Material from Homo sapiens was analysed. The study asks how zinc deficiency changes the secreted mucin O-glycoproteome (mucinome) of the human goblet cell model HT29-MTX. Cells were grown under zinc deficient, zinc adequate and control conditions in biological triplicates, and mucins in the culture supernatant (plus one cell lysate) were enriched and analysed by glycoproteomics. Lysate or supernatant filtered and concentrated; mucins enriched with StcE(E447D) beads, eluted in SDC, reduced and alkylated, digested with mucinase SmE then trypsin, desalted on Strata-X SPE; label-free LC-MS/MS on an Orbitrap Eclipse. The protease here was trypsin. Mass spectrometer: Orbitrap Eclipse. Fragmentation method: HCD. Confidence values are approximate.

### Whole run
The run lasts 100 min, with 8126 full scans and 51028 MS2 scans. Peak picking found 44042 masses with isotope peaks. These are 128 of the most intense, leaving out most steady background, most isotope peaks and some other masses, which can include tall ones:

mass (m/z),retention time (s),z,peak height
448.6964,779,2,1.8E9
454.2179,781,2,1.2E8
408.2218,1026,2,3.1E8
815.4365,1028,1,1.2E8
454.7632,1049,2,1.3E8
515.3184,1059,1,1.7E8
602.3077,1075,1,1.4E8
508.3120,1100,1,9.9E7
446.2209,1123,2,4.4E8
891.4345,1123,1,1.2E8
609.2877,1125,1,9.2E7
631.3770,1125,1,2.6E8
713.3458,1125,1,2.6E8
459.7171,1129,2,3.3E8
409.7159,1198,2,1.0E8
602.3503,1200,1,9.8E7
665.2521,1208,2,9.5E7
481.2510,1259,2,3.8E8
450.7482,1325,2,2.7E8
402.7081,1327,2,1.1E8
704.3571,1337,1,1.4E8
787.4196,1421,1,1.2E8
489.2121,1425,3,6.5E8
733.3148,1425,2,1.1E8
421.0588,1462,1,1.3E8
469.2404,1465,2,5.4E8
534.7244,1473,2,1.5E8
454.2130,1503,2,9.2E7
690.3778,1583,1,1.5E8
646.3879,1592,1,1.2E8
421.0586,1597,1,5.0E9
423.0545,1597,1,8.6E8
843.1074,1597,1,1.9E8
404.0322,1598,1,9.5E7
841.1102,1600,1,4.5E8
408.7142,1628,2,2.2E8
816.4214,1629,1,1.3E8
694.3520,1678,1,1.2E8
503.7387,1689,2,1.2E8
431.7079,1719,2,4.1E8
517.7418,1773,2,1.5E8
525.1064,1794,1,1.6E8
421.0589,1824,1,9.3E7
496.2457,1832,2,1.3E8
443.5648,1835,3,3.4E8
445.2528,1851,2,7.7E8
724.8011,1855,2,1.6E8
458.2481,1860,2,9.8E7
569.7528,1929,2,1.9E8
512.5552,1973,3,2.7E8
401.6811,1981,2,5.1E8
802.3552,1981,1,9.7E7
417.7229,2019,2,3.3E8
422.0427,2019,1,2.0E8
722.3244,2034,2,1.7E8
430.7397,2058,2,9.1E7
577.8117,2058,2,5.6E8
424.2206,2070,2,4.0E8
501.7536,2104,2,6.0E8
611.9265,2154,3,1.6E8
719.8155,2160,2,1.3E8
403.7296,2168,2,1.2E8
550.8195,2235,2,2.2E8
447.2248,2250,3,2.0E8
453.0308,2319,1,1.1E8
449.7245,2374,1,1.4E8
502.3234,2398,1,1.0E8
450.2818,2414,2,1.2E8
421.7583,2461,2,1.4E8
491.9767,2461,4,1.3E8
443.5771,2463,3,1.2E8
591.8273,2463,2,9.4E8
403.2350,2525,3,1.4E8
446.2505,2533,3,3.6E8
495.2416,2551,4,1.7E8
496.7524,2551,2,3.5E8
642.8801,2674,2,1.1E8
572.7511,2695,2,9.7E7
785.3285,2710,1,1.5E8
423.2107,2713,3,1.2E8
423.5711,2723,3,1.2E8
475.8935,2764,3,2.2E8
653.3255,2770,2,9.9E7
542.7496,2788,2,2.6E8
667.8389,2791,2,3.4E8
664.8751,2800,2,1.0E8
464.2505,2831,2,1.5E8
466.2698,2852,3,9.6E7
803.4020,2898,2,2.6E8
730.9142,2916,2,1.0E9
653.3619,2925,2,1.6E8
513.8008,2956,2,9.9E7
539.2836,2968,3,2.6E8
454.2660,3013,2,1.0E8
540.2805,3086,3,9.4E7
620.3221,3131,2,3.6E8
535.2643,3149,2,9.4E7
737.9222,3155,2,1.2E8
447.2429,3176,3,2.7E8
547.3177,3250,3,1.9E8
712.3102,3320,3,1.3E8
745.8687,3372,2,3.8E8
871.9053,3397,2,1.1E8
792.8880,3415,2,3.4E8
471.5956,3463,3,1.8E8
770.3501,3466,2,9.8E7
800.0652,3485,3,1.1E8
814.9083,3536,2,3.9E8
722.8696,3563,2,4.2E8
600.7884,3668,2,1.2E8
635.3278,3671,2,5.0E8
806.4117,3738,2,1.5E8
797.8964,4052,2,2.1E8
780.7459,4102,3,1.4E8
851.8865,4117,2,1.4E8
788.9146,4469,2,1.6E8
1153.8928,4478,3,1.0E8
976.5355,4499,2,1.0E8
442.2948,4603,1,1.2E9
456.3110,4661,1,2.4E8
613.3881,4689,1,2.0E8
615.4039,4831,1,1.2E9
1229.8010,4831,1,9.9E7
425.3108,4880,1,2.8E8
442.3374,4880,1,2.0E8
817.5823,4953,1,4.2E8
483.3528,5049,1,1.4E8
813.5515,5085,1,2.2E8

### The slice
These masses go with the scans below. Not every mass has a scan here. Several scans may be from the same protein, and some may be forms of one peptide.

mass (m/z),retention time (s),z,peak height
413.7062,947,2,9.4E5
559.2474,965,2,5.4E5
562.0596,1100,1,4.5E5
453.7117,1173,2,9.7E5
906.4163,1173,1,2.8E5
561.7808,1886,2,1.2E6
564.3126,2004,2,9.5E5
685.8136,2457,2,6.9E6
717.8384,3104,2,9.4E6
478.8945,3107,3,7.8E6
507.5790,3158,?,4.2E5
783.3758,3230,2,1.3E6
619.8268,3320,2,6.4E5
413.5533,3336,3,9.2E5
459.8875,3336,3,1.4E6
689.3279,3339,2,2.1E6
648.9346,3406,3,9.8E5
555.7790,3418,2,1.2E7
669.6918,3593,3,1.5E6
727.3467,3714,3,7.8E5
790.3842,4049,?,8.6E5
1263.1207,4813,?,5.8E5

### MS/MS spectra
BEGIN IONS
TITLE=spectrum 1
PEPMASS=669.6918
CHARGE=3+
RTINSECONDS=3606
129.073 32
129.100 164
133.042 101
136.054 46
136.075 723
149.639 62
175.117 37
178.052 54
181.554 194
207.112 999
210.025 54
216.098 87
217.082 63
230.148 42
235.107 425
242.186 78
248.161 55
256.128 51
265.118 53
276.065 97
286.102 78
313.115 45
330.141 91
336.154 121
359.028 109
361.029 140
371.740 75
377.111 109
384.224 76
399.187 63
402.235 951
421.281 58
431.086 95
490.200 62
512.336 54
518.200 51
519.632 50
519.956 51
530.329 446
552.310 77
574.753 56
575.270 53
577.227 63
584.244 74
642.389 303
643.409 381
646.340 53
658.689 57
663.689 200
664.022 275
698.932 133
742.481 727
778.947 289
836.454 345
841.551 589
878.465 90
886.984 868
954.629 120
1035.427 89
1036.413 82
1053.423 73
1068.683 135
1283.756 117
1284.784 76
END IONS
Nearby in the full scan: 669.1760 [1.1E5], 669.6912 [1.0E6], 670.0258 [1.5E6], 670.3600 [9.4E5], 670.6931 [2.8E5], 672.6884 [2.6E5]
Fragment assignments: y2 +TK 248.161, y4 +PG 402.235, y5 +K 530.329, y6 +I 643.409, y7 +V 742.481, y7(2+) 371.740, y8 +V 841.551, y8(2+) 421.281, y9 +L 954.629, y10 +N 1068.683, y12 +SQ 1283.756, y12(2+) 642.389, y13(2+) +L 698.932, y14(2+) +C[Carbamidomethyl] 778.947, y15(2+) +D 836.454, y16(2+) +T 886.984, b2 +AY 235.107, b3 +T 336.154, b9 1053.423, y1-H2O 129.100, y2-H2O 230.148, y4-H2O 384.224, y16-NH3(2+) 878.465, b9-H2O 1035.427, b9-NH3 1036.413, a2 207.112, p-H2O(3+) 663.689, p-NH3(3+) 664.022, internal SQ 216.098, internal TD 217.082, internal IK 242.186, internal PGT 256.128, internal YT 265.118, internal DC[Carbamidomethyl] 276.065, internal SQN 330.141, internal TDC[Carbamidomethyl] 377.111, internal TDC[Carbamidomethyl]L 490.200, Imm-C(cam) 133.042, Imm-Y 136.075
Rank 1: AYTDC[Carbamidomethyl]LSQNLVVIKPGTK (0.99)
From: Tumor necrosis factor receptor superfamily member 21 (TNFRSF21, O75509)

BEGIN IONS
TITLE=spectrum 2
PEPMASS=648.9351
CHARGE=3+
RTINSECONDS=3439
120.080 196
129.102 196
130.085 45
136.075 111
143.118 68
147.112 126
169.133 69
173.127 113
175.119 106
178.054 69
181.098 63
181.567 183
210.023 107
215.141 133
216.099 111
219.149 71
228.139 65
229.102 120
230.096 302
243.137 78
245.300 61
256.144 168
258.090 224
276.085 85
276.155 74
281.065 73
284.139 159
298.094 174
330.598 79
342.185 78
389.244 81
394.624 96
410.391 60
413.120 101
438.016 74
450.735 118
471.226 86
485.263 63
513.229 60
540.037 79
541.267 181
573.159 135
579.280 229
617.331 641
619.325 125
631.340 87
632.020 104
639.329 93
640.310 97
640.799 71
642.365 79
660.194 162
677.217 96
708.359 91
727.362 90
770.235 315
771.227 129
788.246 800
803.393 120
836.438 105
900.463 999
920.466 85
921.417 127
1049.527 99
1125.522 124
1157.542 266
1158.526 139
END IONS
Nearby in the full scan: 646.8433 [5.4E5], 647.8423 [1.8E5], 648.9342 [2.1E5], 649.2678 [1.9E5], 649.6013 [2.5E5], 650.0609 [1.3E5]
Fragment assignments: y1 +K 147.112, y2 +E 276.155, y3 +I 389.244, y5 +PM 617.331, y7 +PW 900.463, y7(2+) 450.735, y9 +PC[Carbamidomethyl] 1157.542, y9(2+) 579.280, b2 +C[Carbamidomethyl]H 298.094, b3 +D 413.120, b4 +C[Carbamidomethyl] 573.159, b5 +S 660.194, b5(2+) 330.598, b6 +Q 788.246, b6(2+) 394.624, y1-H2O 129.102, y1-NH3 130.085, b6-H2O 770.235, b6-NH3 771.227, internal SQ 216.099, internal PM 229.102, internal PC[Carbamidomethyl]-CO 230.096, internal PW-CO 256.144, internal PC[Carbamidomethyl] 258.090, internal PW 284.139, internal PMI 342.185, internal PMIE 471.226
Rank 1: C[Carbamidomethyl]HDC[Carbamidomethyl]SQPC[Carbamidomethyl]PWPMIEK (0.99)
From: Tumor necrosis factor receptor superfamily member 21 (TNFRSF21, O75509)

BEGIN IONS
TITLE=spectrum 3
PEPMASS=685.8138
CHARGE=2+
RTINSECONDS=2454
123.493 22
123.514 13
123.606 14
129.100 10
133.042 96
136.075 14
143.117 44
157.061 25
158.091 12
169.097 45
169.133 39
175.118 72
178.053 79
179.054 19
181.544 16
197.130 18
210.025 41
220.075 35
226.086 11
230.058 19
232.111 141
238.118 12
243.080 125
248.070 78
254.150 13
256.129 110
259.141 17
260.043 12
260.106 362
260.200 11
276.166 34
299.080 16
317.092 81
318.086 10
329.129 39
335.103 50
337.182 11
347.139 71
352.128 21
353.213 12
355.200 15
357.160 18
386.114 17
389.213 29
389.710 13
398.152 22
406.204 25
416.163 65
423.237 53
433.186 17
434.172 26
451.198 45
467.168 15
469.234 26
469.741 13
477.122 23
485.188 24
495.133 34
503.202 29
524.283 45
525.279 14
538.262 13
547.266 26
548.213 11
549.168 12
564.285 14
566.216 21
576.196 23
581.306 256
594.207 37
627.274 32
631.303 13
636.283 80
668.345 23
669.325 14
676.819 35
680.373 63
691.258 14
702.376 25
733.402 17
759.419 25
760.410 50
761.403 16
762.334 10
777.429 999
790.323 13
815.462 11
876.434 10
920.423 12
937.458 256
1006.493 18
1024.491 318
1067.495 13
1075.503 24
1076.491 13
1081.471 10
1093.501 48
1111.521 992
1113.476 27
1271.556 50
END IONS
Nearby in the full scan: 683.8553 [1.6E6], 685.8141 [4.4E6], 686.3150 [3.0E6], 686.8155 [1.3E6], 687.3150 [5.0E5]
Fragment assignments: y1 +R 175.118, y2 +T 276.166, y3 +F 423.237, y4 +T 524.283, y5 +G 581.306, y6 +V 680.373, y7 +P 777.429, y7(2+) 389.213, y8 +C[Carbamidomethyl] 937.458, y8(2+) 469.234, y9 +S 1024.491, y10 +S 1111.521, y11 +C[Carbamidomethyl] 1271.556, y11(2+) 636.283, b2 +VC[Carbamidomethyl] 260.106, b3 +S 347.139, b4 +S 434.172, b5 +C[Carbamidomethyl] 594.207, b6 +P 691.258, b7 +V 790.323, y1-NH3 158.091, y2-NH3 259.141, y3-NH3 406.204, y5-NH3 564.285, y7-H2O 759.419, y7-NH3 760.410, y8-NH3 920.423, y10-H2O 1093.501, y10-H2O(2+) 547.266, y11-H2O(2+) 627.274, b3-H2O 329.129, b4-H2O 416.163, b5-H2O 576.196, a2 232.111, a7 762.334, internal PV-CO 169.133, internal PV 197.130, internal C[Carbamidomethyl]S-CO 220.075, internal C[Carbamidomethyl]S-H2O 230.058, internal C[Carbamidomethyl]S 248.070, internal PVG 254.150, internal C[Carbamidomethyl]SS-H2O 317.092, internal C[Carbamidomethyl]SS 335.103, internal PVGT 355.200, internal C[Carbamidomethyl]PV 357.160, internal C[Carbamidomethyl]SSC[Carbamidomethyl] 495.133, Imm-C(cam) 133.042
Rank 1: VC[Carbamidomethyl]SSC[Carbamidomethyl]PVGTFTR (0.99)
From: Tumor necrosis factor receptor superfamily member 21 (TNFRSF21, O75509)

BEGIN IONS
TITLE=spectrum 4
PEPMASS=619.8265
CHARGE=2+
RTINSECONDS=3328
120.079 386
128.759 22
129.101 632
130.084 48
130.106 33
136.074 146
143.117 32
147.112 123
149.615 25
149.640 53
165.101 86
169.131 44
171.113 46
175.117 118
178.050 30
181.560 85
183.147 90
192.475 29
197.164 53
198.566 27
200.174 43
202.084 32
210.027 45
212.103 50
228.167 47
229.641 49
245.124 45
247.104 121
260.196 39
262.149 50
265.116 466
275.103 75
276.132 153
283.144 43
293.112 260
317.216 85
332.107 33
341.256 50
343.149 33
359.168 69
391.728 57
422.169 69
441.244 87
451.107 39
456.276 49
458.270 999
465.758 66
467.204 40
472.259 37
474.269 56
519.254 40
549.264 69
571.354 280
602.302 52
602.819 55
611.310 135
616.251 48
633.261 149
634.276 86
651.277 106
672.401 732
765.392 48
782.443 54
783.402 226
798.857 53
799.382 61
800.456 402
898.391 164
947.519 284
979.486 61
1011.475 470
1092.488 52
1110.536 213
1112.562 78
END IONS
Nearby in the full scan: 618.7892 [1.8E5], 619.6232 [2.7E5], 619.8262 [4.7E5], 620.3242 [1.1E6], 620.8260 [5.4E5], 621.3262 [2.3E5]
Fragment assignments: y1 +K 147.112, y2 +L 260.196, y3 +G 317.216, y5 +CE 549.264, y8 +DSF 898.391, y9 +L 1011.475, y10 +V 1110.536, b2 +KV 228.167, b3 +L 341.256, b4 +D 456.276, y1-H2O 129.101, y1-NH3 130.084, a2 200.174, p-NH3(2+) 611.310, Imm-F 120.079
Rank 1: KVLDSFCEGLK (0.99)
From: Hemoglobin fetal subunit beta (P02081, Bos taurus) (or a close relative), a common contaminant

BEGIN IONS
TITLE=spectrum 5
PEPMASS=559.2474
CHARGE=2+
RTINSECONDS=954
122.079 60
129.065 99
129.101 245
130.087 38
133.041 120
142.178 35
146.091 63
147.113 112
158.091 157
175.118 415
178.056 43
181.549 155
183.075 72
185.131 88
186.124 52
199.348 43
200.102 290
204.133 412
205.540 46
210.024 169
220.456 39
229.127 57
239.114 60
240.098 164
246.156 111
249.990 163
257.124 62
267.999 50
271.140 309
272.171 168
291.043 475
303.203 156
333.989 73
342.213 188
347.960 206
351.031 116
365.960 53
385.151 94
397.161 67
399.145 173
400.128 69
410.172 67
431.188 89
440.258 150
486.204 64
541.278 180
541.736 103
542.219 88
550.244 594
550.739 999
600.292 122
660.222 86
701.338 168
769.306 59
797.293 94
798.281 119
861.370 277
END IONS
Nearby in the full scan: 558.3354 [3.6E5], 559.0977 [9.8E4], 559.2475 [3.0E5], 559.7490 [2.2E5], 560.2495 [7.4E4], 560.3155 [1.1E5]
Fragment assignments: y1 +K 147.113, y2 +G 204.133, y3 +V 303.203, y4 +H 440.258, y5 +C[Carbamidomethyl] 600.292, y6 +T 701.338, y7 +C[Carbamidomethyl] 861.370, y7(2+) 431.188, b2 +QQ 257.124, y1-H2O 129.101, y1-NH3 130.087, y2-H2O 186.124, b2-H2O 239.114, b2-NH3 240.098, b3-H2O 399.145, b3-NH3 400.128, b5-H2O 660.222, a2 229.127, p-H2O(2+) 550.244, p-NH3(2+) 550.739, Imm-C(cam) 133.041
Rank 1: QQC[Carbamidomethyl]TC[Carbamidomethyl]HVGK (0.99)
From: IgGFc-binding protein (FCGBP, Q9Y6R7)

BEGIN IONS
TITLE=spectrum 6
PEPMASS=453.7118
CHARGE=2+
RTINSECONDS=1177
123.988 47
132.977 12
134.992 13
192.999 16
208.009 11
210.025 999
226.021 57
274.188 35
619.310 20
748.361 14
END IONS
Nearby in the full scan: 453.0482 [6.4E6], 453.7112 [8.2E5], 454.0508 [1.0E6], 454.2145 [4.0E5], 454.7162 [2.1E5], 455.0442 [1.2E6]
Fragment assignments: y2 +VR 274.188, y5 +TED 619.310, y6 +E 748.361
Rank 1: GTETEDVR (0.90)
From: Tumor necrosis factor receptor superfamily member 21 (TNFRSF21, O75509)

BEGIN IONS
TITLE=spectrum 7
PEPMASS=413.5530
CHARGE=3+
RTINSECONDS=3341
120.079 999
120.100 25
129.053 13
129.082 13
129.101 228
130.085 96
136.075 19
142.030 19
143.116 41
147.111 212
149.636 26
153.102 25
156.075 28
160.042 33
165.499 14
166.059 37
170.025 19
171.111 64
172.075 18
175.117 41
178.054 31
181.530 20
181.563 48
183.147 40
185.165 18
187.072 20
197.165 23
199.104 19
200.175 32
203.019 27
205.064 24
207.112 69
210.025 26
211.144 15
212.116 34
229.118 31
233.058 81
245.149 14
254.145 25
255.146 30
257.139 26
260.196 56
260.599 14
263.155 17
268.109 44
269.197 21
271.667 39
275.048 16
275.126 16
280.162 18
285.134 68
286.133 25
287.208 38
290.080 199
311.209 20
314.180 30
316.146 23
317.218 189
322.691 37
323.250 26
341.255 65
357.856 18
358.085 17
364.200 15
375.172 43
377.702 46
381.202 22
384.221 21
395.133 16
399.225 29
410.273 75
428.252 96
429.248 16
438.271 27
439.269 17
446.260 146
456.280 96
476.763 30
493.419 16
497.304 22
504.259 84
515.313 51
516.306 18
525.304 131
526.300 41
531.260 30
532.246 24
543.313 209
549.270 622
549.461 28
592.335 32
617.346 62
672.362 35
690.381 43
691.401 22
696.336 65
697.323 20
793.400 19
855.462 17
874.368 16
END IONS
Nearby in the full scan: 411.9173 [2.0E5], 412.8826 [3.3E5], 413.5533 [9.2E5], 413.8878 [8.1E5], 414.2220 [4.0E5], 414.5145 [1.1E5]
Same neutral mass as scan 4, in a different charge state and at about the same time. Shared peaks include that scan's b3, b4, y1, y2, y3 and y5.
Fragment assignments: y1 +K 147.111, y2 +L 260.196, y3 +G 317.218, y4 +E 446.260, y5 +C 549.270, y6 +F 696.336, b3 +KVL 341.255, b4 +D 456.280, b5 +S 543.313, b6 +F 690.381, y1-H2O 129.101, y1-NH3 130.085, y4-H2O 428.252, y5-H2O 531.260, y5-NH3 532.246, b2-NH3 211.144, b4-H2O 438.271, b5-H2O 525.304, b5-H2O(2+) 263.155, a2 200.175, internal GL-CO 143.116, internal GL 171.111, internal EG 187.072, internal CE-CO 205.064, internal LD 229.118, internal CE 233.058, internal CEG 290.080, Imm-F 120.079
Rank 1: KVLDSFCEGLK (0.99)
From: Hemoglobin fetal subunit beta (P02081, Bos taurus) (or a close relative), a common contaminant

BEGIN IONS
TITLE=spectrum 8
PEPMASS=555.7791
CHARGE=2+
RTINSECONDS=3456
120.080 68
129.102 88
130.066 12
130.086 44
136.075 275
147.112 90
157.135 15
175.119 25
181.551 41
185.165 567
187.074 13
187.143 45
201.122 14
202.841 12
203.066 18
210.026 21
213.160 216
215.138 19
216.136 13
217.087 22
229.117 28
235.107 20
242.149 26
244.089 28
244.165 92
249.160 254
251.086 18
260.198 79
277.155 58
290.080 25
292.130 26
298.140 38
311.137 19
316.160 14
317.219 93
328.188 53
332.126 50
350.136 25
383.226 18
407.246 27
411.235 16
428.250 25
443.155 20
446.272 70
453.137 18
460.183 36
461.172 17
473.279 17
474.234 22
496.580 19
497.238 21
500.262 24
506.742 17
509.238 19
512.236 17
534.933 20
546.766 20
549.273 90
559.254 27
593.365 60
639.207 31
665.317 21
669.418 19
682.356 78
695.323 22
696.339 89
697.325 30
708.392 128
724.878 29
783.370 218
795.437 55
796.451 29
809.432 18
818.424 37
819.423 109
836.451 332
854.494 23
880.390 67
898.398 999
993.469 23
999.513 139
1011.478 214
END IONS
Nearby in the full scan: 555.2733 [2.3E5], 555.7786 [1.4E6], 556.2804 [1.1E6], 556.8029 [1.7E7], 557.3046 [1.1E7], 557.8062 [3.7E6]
Against scan 7, this peptide measures about 128.09 Da lighter. Recurring here: scan 7's y1, y2, y3, y5 and y6. Moved by the same mass: scan 7's b3 to 213.160 (b2 here), b4 to 328.188 (b3 here).
Fragment assignments: y1 +K 147.112, y2 +L 260.198, y3 +G 317.219, y5 +CE 549.273, y6 +F 696.339, y7 +S 783.370, y8 +D 898.398, y9 +L 1011.478, b2 +VL 213.160, b3 +D 328.188, y1-H2O 129.102, y1-NH3 130.086, y4-H2O 428.250, y8-H2O 880.390, y9-H2O 993.469, y9-H2O(2+) 497.238, a2 185.165, p-H2O(2+) 546.766, internal LD-CO 201.122, internal DS 203.066, internal LD 229.117, internal SF 235.107, internal FC 251.086, internal CEG 290.080, internal DSF-H2O 332.126, internal DSF 350.136, Imm-F 120.080
Rank 1: VLDSFCEGLK (0.99)
From: Hemoglobin fetal subunit beta (P02081, Bos taurus) (or a close relative), a common contaminant

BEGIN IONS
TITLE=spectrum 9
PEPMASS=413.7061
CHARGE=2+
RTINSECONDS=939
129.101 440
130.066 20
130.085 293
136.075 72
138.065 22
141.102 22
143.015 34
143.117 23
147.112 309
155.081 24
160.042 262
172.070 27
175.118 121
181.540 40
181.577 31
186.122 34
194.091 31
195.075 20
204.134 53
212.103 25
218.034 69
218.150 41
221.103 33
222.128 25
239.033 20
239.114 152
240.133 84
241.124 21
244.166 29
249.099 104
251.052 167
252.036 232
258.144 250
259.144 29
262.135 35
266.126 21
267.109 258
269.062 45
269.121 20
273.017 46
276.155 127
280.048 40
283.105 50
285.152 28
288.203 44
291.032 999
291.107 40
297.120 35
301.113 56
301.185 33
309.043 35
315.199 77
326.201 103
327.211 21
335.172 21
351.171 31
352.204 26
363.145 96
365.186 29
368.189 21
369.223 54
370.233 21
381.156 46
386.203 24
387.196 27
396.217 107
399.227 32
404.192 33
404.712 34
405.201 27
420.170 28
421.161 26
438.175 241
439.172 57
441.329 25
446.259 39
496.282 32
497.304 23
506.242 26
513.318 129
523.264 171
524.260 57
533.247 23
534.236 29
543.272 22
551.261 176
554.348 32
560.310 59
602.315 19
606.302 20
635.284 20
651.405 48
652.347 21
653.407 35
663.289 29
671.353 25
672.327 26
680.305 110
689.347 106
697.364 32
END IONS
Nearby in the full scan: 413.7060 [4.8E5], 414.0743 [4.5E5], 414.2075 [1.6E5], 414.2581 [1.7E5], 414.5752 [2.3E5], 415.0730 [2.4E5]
Fragment assignments: y1 +K 147.112, y2 +E 276.155, y4 +GI 446.259, y5 +N 560.310, y6 +E 689.347, b2 +HE 267.109, b3 +N 381.156, b4 +G 438.175, b5 +I 551.261, b6 +E 680.305, y1-H2O 129.101, y1-NH3 130.085, y2-H2O 258.144, y5-NH3 543.272, y6-NH3 672.327, b2-H2O 249.099, b3-H2O 363.145, b4-H2O 420.170, b5-H2O 533.247, b5-NH3 534.236, a2 239.114, a5 523.264, internal ENG-H2O 283.105, internal ENG 301.113
Rank 1: HENGIEK (0.99)
From: Tumor necrosis factor receptor superfamily member 21 (TNFRSF21, O75509)

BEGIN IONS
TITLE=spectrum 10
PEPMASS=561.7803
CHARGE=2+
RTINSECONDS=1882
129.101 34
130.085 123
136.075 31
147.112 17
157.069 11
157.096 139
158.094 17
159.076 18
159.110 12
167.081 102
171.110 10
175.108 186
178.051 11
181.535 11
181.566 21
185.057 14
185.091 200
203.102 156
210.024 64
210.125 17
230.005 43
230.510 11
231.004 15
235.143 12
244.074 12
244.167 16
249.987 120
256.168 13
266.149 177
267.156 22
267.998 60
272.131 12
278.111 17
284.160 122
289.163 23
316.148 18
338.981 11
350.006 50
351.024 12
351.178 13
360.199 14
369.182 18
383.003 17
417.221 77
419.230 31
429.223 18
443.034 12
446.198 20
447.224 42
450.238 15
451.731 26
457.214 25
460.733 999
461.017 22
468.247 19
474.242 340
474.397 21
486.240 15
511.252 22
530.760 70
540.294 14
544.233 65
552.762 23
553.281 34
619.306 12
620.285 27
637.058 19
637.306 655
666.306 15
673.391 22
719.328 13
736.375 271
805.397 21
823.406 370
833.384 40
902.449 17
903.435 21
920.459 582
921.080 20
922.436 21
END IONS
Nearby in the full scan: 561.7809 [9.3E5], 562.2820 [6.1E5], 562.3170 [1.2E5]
Fragment assignments: y3 +GGR 289.163, y4 +A 360.199, y5 +G 417.221, y6 +G 474.242, y7 +Y 637.306, y8 +V 736.375, y9 +S 823.406, y10 +P 920.459, y10(2+) 460.733, y11(2+) +T 511.252, b2 +TT 203.102, y1-NH3 158.094, y6-NH3 457.214, y7-NH3 620.285, y9-H2O 805.397, y10-H2O 902.449, y10-NH3 903.435, y10-H2O(2+) 451.731, b2-H2O 185.091, b5-H2O 468.247, a2 175.108, internal PSV-H2O 266.149, internal YGG 278.111, internal PSV 284.160, internal PSVY 447.224, Imm-Y 136.075
Rank 1: TTPSVYGGAGGR (0.99)
From: Keratin, type I cytoskeletal 20 (KRT20, P35900) (or a close relative)

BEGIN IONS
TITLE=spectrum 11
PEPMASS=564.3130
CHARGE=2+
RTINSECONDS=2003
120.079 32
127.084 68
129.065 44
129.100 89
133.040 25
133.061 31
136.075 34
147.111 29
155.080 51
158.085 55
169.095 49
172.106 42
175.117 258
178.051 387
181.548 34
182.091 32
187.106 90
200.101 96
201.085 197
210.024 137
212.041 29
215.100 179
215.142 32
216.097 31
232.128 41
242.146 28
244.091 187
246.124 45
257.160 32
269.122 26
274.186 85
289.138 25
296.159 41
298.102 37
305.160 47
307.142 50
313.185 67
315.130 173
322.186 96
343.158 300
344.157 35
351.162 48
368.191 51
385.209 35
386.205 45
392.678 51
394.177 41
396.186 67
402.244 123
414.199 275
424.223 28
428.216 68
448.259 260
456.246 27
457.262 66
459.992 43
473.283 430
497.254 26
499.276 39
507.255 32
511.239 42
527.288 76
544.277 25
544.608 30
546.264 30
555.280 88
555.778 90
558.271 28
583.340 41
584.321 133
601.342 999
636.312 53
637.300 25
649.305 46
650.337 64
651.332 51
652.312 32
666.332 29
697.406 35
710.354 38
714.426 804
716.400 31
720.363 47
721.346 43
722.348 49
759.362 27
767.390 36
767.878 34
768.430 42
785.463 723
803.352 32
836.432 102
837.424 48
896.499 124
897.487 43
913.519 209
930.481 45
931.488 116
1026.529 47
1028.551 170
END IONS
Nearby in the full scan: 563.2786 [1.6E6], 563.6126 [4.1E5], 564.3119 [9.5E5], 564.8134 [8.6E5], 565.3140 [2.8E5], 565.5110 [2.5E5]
Fragment assignments: y1 +R 175.117, y2 +V 274.186, y3 +Q 402.244, y4 +A 473.283, y5 +Q 601.342, y6 +I 714.426, y7 +A 785.463, y8 +Q 913.519, y8(2+) 457.262, y9 +D 1028.551, b2 +VD 215.100, b3 +Q 343.158, b4 +A 414.199, b5 +I 527.288, y2-NH3 257.160, y5-NH3 584.321, y6-NH3 697.406, y7-NH3 768.430, y8-NH3 896.499, b4-H2O 396.186, b8-H2O 836.432, b8-NH3 837.424, a2 187.106, a4 386.205, internal QA-CO 172.106, internal QA 200.101, internal DQ-CO 216.097, internal DQ 244.091, internal QAI 313.185, internal DQA 315.130, internal DQAI 428.216
Rank 1: VDQAIQAQVR (0.99)
From: Syntenin-2 (SDCBP2, Q9H190)

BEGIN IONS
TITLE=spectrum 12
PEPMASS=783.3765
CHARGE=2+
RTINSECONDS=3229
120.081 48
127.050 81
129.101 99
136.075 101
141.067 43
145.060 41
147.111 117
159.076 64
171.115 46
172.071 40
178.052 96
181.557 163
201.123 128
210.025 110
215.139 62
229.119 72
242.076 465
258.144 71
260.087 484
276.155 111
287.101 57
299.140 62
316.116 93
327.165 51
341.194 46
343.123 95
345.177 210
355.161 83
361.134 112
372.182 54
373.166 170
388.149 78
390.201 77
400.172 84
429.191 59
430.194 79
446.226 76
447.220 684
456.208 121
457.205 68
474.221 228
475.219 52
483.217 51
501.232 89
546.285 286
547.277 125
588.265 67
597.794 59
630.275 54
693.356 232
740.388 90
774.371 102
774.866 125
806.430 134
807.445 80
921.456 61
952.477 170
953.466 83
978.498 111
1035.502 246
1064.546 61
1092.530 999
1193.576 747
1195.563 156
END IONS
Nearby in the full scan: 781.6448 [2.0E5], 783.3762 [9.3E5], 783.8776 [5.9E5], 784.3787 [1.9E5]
Fragment assignments: y1 +K 147.111, y2 +E 276.155, y3 +N 390.201, y4 +G 447.220, y5 +V 546.285, y6 +F 693.356, y7 +L 806.430, y8 +D 921.456, y9 +G 978.498, y10 +G 1035.502, y11 +G 1092.530, y12 +T 1193.576, b2 +GS 145.060, b3 +D 260.087, b4 +L 373.166, b5 +T 474.221, b7 +GG 588.265, y1-H2O 129.101, y2-H2O 258.144, y3-H2O 372.182, y4-NH3 430.194, b2-H2O 127.050, b3-H2O 242.076, b4-H2O 355.161, b5-H2O 456.208, a4 345.177, a5 446.226, p-H2O(2+) 774.371, p-NH3(2+) 774.866, internal TG-H2O 141.067, internal TG 159.076, internal GN 172.071, internal DL-CO 201.123, internal LT 215.139, internal DL 229.119, Imm-F 120.081
Rank 1: GSDLTGGGDLFVGNEK (0.99)
From: Keratin, type I cytoskeletal 20 (KRT20, P35900) (or a close relative)

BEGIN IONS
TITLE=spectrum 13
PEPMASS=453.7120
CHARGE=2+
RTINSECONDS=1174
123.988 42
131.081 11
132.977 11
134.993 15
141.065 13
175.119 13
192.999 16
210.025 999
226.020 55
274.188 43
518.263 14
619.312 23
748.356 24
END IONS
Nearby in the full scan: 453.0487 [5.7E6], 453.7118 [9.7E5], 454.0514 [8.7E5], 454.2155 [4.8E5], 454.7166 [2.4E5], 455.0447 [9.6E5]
The same precursor as scan 6 and at about the same time. Recurring here: scan 6's y2, y5 and y6.
Fragment assignments: y1 +R 175.119, y2 +V 274.188, y4 +ED 518.263, y5 +T 619.312, y6 +E 748.356, b2-H2O 141.065, a2 131.081
Rank 1: GTETEDVR (0.90)
From: Tumor necrosis factor receptor superfamily member 21 (TNFRSF21, O75509)

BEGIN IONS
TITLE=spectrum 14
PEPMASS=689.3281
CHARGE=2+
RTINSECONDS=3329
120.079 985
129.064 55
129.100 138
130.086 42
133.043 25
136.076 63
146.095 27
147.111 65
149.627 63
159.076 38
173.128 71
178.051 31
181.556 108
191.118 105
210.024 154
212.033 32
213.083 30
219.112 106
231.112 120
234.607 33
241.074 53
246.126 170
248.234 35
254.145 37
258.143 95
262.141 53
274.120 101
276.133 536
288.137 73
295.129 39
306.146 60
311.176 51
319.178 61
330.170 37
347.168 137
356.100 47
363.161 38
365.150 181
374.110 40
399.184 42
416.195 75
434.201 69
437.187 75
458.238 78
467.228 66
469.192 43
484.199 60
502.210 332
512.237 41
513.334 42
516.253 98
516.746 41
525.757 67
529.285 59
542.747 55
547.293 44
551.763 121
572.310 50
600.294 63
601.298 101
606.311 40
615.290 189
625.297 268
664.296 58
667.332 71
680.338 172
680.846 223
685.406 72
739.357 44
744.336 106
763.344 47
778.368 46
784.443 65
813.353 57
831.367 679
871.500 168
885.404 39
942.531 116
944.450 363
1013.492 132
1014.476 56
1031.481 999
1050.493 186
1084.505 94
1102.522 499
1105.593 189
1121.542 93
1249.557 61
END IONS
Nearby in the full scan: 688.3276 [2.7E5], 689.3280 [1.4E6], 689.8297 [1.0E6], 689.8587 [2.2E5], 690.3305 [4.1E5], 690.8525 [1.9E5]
Fragment assignments: y1 +K 147.111, y2 +D 262.141, y3 +C 365.150, y4 +H 502.210, y5 +L 615.290, y6 +E 744.336, y7 +S 831.367, y8 +L 944.450, y9 +S 1031.481, y9(2+) 516.253, y10 +A 1102.522, y10(2+) 551.763, y11(2+) +F 625.297, b2 +GA 129.064, b3 +F 276.133, b4 +A 347.168, b5 +S 434.201, b6 +L 547.293, b10 1013.492, y1-H2O 129.100, y1-NH3 130.086, y4-H2O 484.199, y7-H2O 813.353, y10-H2O 1084.505, b5-H2O 416.195, b6-H2O 529.285, a4 319.178, internal AS 159.076, internal AF-CO 191.118, internal AF 219.112, internal HC 241.074, internal FAS 306.146, internal HCD 356.100, internal SELH 467.228, Imm-F 120.079
Rank 1: GAFASLSELHCDK (0.99)
From: Hemoglobin fetal subunit beta (P02081, Bos taurus) (or a close relative), a common contaminant

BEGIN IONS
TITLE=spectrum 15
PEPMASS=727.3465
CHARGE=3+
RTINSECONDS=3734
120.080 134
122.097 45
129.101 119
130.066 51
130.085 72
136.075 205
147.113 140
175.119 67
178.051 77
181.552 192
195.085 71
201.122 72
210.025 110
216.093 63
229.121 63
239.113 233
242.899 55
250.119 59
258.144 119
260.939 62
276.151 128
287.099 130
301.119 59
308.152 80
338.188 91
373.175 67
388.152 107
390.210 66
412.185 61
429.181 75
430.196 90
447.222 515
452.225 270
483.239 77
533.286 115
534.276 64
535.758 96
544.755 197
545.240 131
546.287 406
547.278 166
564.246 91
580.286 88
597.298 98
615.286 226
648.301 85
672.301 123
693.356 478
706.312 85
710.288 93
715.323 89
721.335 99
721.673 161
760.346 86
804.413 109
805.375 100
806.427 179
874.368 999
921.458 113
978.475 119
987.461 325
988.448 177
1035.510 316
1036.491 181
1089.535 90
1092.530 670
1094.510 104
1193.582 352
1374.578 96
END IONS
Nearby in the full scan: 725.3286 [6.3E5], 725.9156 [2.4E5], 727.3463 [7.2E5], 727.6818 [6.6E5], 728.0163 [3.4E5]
Against scan 12, this peptide measures about 614.28 Da heavier. Shared peaks include scan 12's y4, y5, y6, y7, y8, y10, y11 and y12. Moved by the same mass: scan 12's b3 to 874.368 (b8 here), b4 to 987.461 (b9 here).
Fragment assignments: y1 +K 147.113, y2 +E 276.151, y4 +GN 447.222, y5 +V 546.287, y6 +F 693.356, y7 +L 806.427, y8 +D 921.458, y9 +G 978.475, y10 +G 1035.510, y11 +G 1092.530, y12 +T 1193.582, y12(2+) 597.298, b2 +HT 239.113, b3 +V 338.188, b4 +N 452.225, b5 +Y 615.286, b5(2+) 308.152, b6 +G 672.301, b8 +SD 874.368, b9 +L 987.461, b10(2+) +T 544.755, b14 1374.578, y1-H2O 129.101, y1-NH3 130.085, y2-H2O 258.144, y2-NH3(2+) 130.066, y3-NH3 373.175, y4-NH3 430.196, b8-NH3(2+) 429.181, b10-H2O(2+) 535.758, p-H2O(3+) 721.335, p-NH3(3+) 721.673, internal TV 201.122, internal GGGD 287.099, Imm-F 120.080, Imm-Y 136.075
Rank 1: HTVNYGSDLTGGGDLFVGNEK (0.99)
From: Keratin, type I cytoskeletal 20 (KRT20, P35900) (or a close relative)

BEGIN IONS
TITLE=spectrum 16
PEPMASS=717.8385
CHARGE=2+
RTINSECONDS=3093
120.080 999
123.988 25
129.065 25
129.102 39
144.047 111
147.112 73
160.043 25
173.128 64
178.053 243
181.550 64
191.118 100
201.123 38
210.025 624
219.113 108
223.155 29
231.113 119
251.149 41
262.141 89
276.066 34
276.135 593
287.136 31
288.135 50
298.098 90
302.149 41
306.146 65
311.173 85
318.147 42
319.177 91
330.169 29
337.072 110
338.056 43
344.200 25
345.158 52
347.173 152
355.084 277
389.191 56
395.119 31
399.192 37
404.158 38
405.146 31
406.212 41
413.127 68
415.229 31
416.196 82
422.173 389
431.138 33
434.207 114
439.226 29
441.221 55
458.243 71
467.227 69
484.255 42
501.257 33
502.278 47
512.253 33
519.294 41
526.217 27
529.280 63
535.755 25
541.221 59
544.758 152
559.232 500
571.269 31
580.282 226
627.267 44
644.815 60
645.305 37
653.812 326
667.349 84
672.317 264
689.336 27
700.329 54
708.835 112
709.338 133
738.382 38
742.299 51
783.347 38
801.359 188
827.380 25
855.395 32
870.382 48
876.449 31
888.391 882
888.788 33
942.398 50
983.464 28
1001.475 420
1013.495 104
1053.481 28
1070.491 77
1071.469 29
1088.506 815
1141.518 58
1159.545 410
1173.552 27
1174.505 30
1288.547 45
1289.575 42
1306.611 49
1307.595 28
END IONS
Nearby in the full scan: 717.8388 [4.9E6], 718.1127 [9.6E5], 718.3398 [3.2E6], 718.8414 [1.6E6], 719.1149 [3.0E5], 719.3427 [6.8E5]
Relative to scan 14, this peptide measures about 57.02 Da heavier. Recurring here: that scan's b2, b3, b4, b5, y1 and y2. Shifted by that mass: scan 14's y3 to 422.173, y4 to 559.232, y5 to 672.317, y6 to 801.359, y7 to 888.391.
Fragment assignments: y1 +K 147.112, y2 +D 262.141, y3 +C[Carbamidomethyl] 422.173, y4 +H 559.232, y5 +L 672.317, y6 +E 801.359, y7 +S 888.391, y8 +L 1001.475, y9 +S 1088.506, y9(2+) 544.758, y10 +A 1159.545, y10(2+) 580.282, y11 +F 1306.611, y11(2+) 653.812, y12(2+) +A 689.336, b2 +GA 129.065, b3 +F 276.135, b4 +A 347.173, b5 +S 434.207, b9 876.449, b11 +HC[Carbamidomethyl] 1173.552, y1-H2O 129.102, y3-H2O 404.158, y3-NH3 405.146, y4-H2O 541.221, y6-H2O 783.347, y7-H2O 870.382, y8-H2O 983.464, y9-H2O 1070.491, y9-H2O(2+) 535.755, y10-H2O(2+) 571.269, y11-NH3 1289.575, y11-NH3(2+) 645.305, b5-H2O 416.196, b6-H2O 529.280, a4 319.177, a5 406.212, p-H2O(2+) 708.835, internal SL-CO 173.128, internal AF-CO 191.118, internal SL 201.123, internal AF 219.113, internal LH-CO 223.155, internal LH 251.149, internal C[Carbamidomethyl]D 276.066, internal FAS-H2O 288.135, internal HC[Carbamidomethyl] 298.098, internal FAS 306.146, internal LSE 330.169, internal HC[Carbamidomethyl]D 413.127, internal SELH 467.227, Imm-F 120.080, p-H2O(2+) iso1 709.338
Rank 1: GAFASLSELHC[Carbamidomethyl]DK (0.99)
From: Hemoglobin fetal subunit beta (P02081, Bos taurus) (or a close relative), a common contaminant

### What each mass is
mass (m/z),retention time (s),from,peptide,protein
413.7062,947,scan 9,HENGIEK,TNFRSF21
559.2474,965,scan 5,QQC[Carbamidomethyl]TC[Carbamidomethyl]HVGK,FCGBP
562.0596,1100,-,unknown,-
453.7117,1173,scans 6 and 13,GTETEDVR,TNFRSF21
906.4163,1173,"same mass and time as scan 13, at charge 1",GTETEDVR,TNFRSF21
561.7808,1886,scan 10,TTPSVYGGAGGR,KRT20 (or a close relative)
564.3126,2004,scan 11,VDQAIQAQVR,SDCBP2
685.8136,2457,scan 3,VC[Carbamidomethyl]SSC[Carbamidomethyl]PVGTFTR,TNFRSF21
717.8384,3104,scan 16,GAFASLSELHC[Carbamidomethyl]DK,"Hemoglobin fetal subunit beta (P02081) of Bos taurus (or a close relative), a contaminant"
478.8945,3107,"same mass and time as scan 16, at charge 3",GAFASLSELHC[Carbamidomethyl]DK,"Hemoglobin fetal subunit beta (P02081) of Bos taurus (or a close relative), a contaminant"
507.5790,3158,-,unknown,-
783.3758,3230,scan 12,GSDLTGGGDLFVGNEK,KRT20 (or a close relative)
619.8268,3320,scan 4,KVLDSFCEGLK,"Hemoglobin fetal subunit beta (P02081) of Bos taurus (or a close relative), a contaminant"
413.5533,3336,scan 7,KVLDSFCEGLK,"Hemoglobin fetal subunit beta (P02081) of Bos taurus (or a close relative), a contaminant"
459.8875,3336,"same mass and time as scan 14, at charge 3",GAFASLSELHCDK,"Hemoglobin fetal subunit beta (P02081) of Bos taurus (or a close relative), a contaminant"
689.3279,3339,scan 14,GAFASLSELHCDK,"Hemoglobin fetal subunit beta (P02081) of Bos taurus (or a close relative), a contaminant"
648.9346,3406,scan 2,C[Carbamidomethyl]HDC[Carbamidomethyl]SQPC[Carbamidomethyl]PWPMIEK,TNFRSF21
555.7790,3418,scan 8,VLDSFCEGLK,"Hemoglobin fetal subunit beta (P02081) of Bos taurus (or a close relative), a contaminant"
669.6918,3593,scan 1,AYTDC[Carbamidomethyl]LSQNLVVIKPGTK,TNFRSF21
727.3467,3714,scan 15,HTVNYGSDLTGGGDLFVGNEK,KRT20 (or a close relative)
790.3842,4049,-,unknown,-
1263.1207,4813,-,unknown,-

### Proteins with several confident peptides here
- Scans 1, 2, 3, 6, 9 and 13: 5 peptides of Tumor necrosis factor receptor superfamily member 21 (TNFRSF21, O75509). These scans cover residues 87-120, 160-167 and 188-205 of its 655 residues.
- Scans 4, 7, 8, 14 and 16: 3 peptides of Hemoglobin fetal subunit beta (P02081, Bos taurus), a common contaminant. These scans cover residues 65-75 and 82-94 of its 145 residues.
- Scans 10, 12 and 15: 3 peptides of Keratin, type I cytoskeletal 20 (KRT20, P35900). These scans cover residues 31-42 and 51-71 of its 424 residues.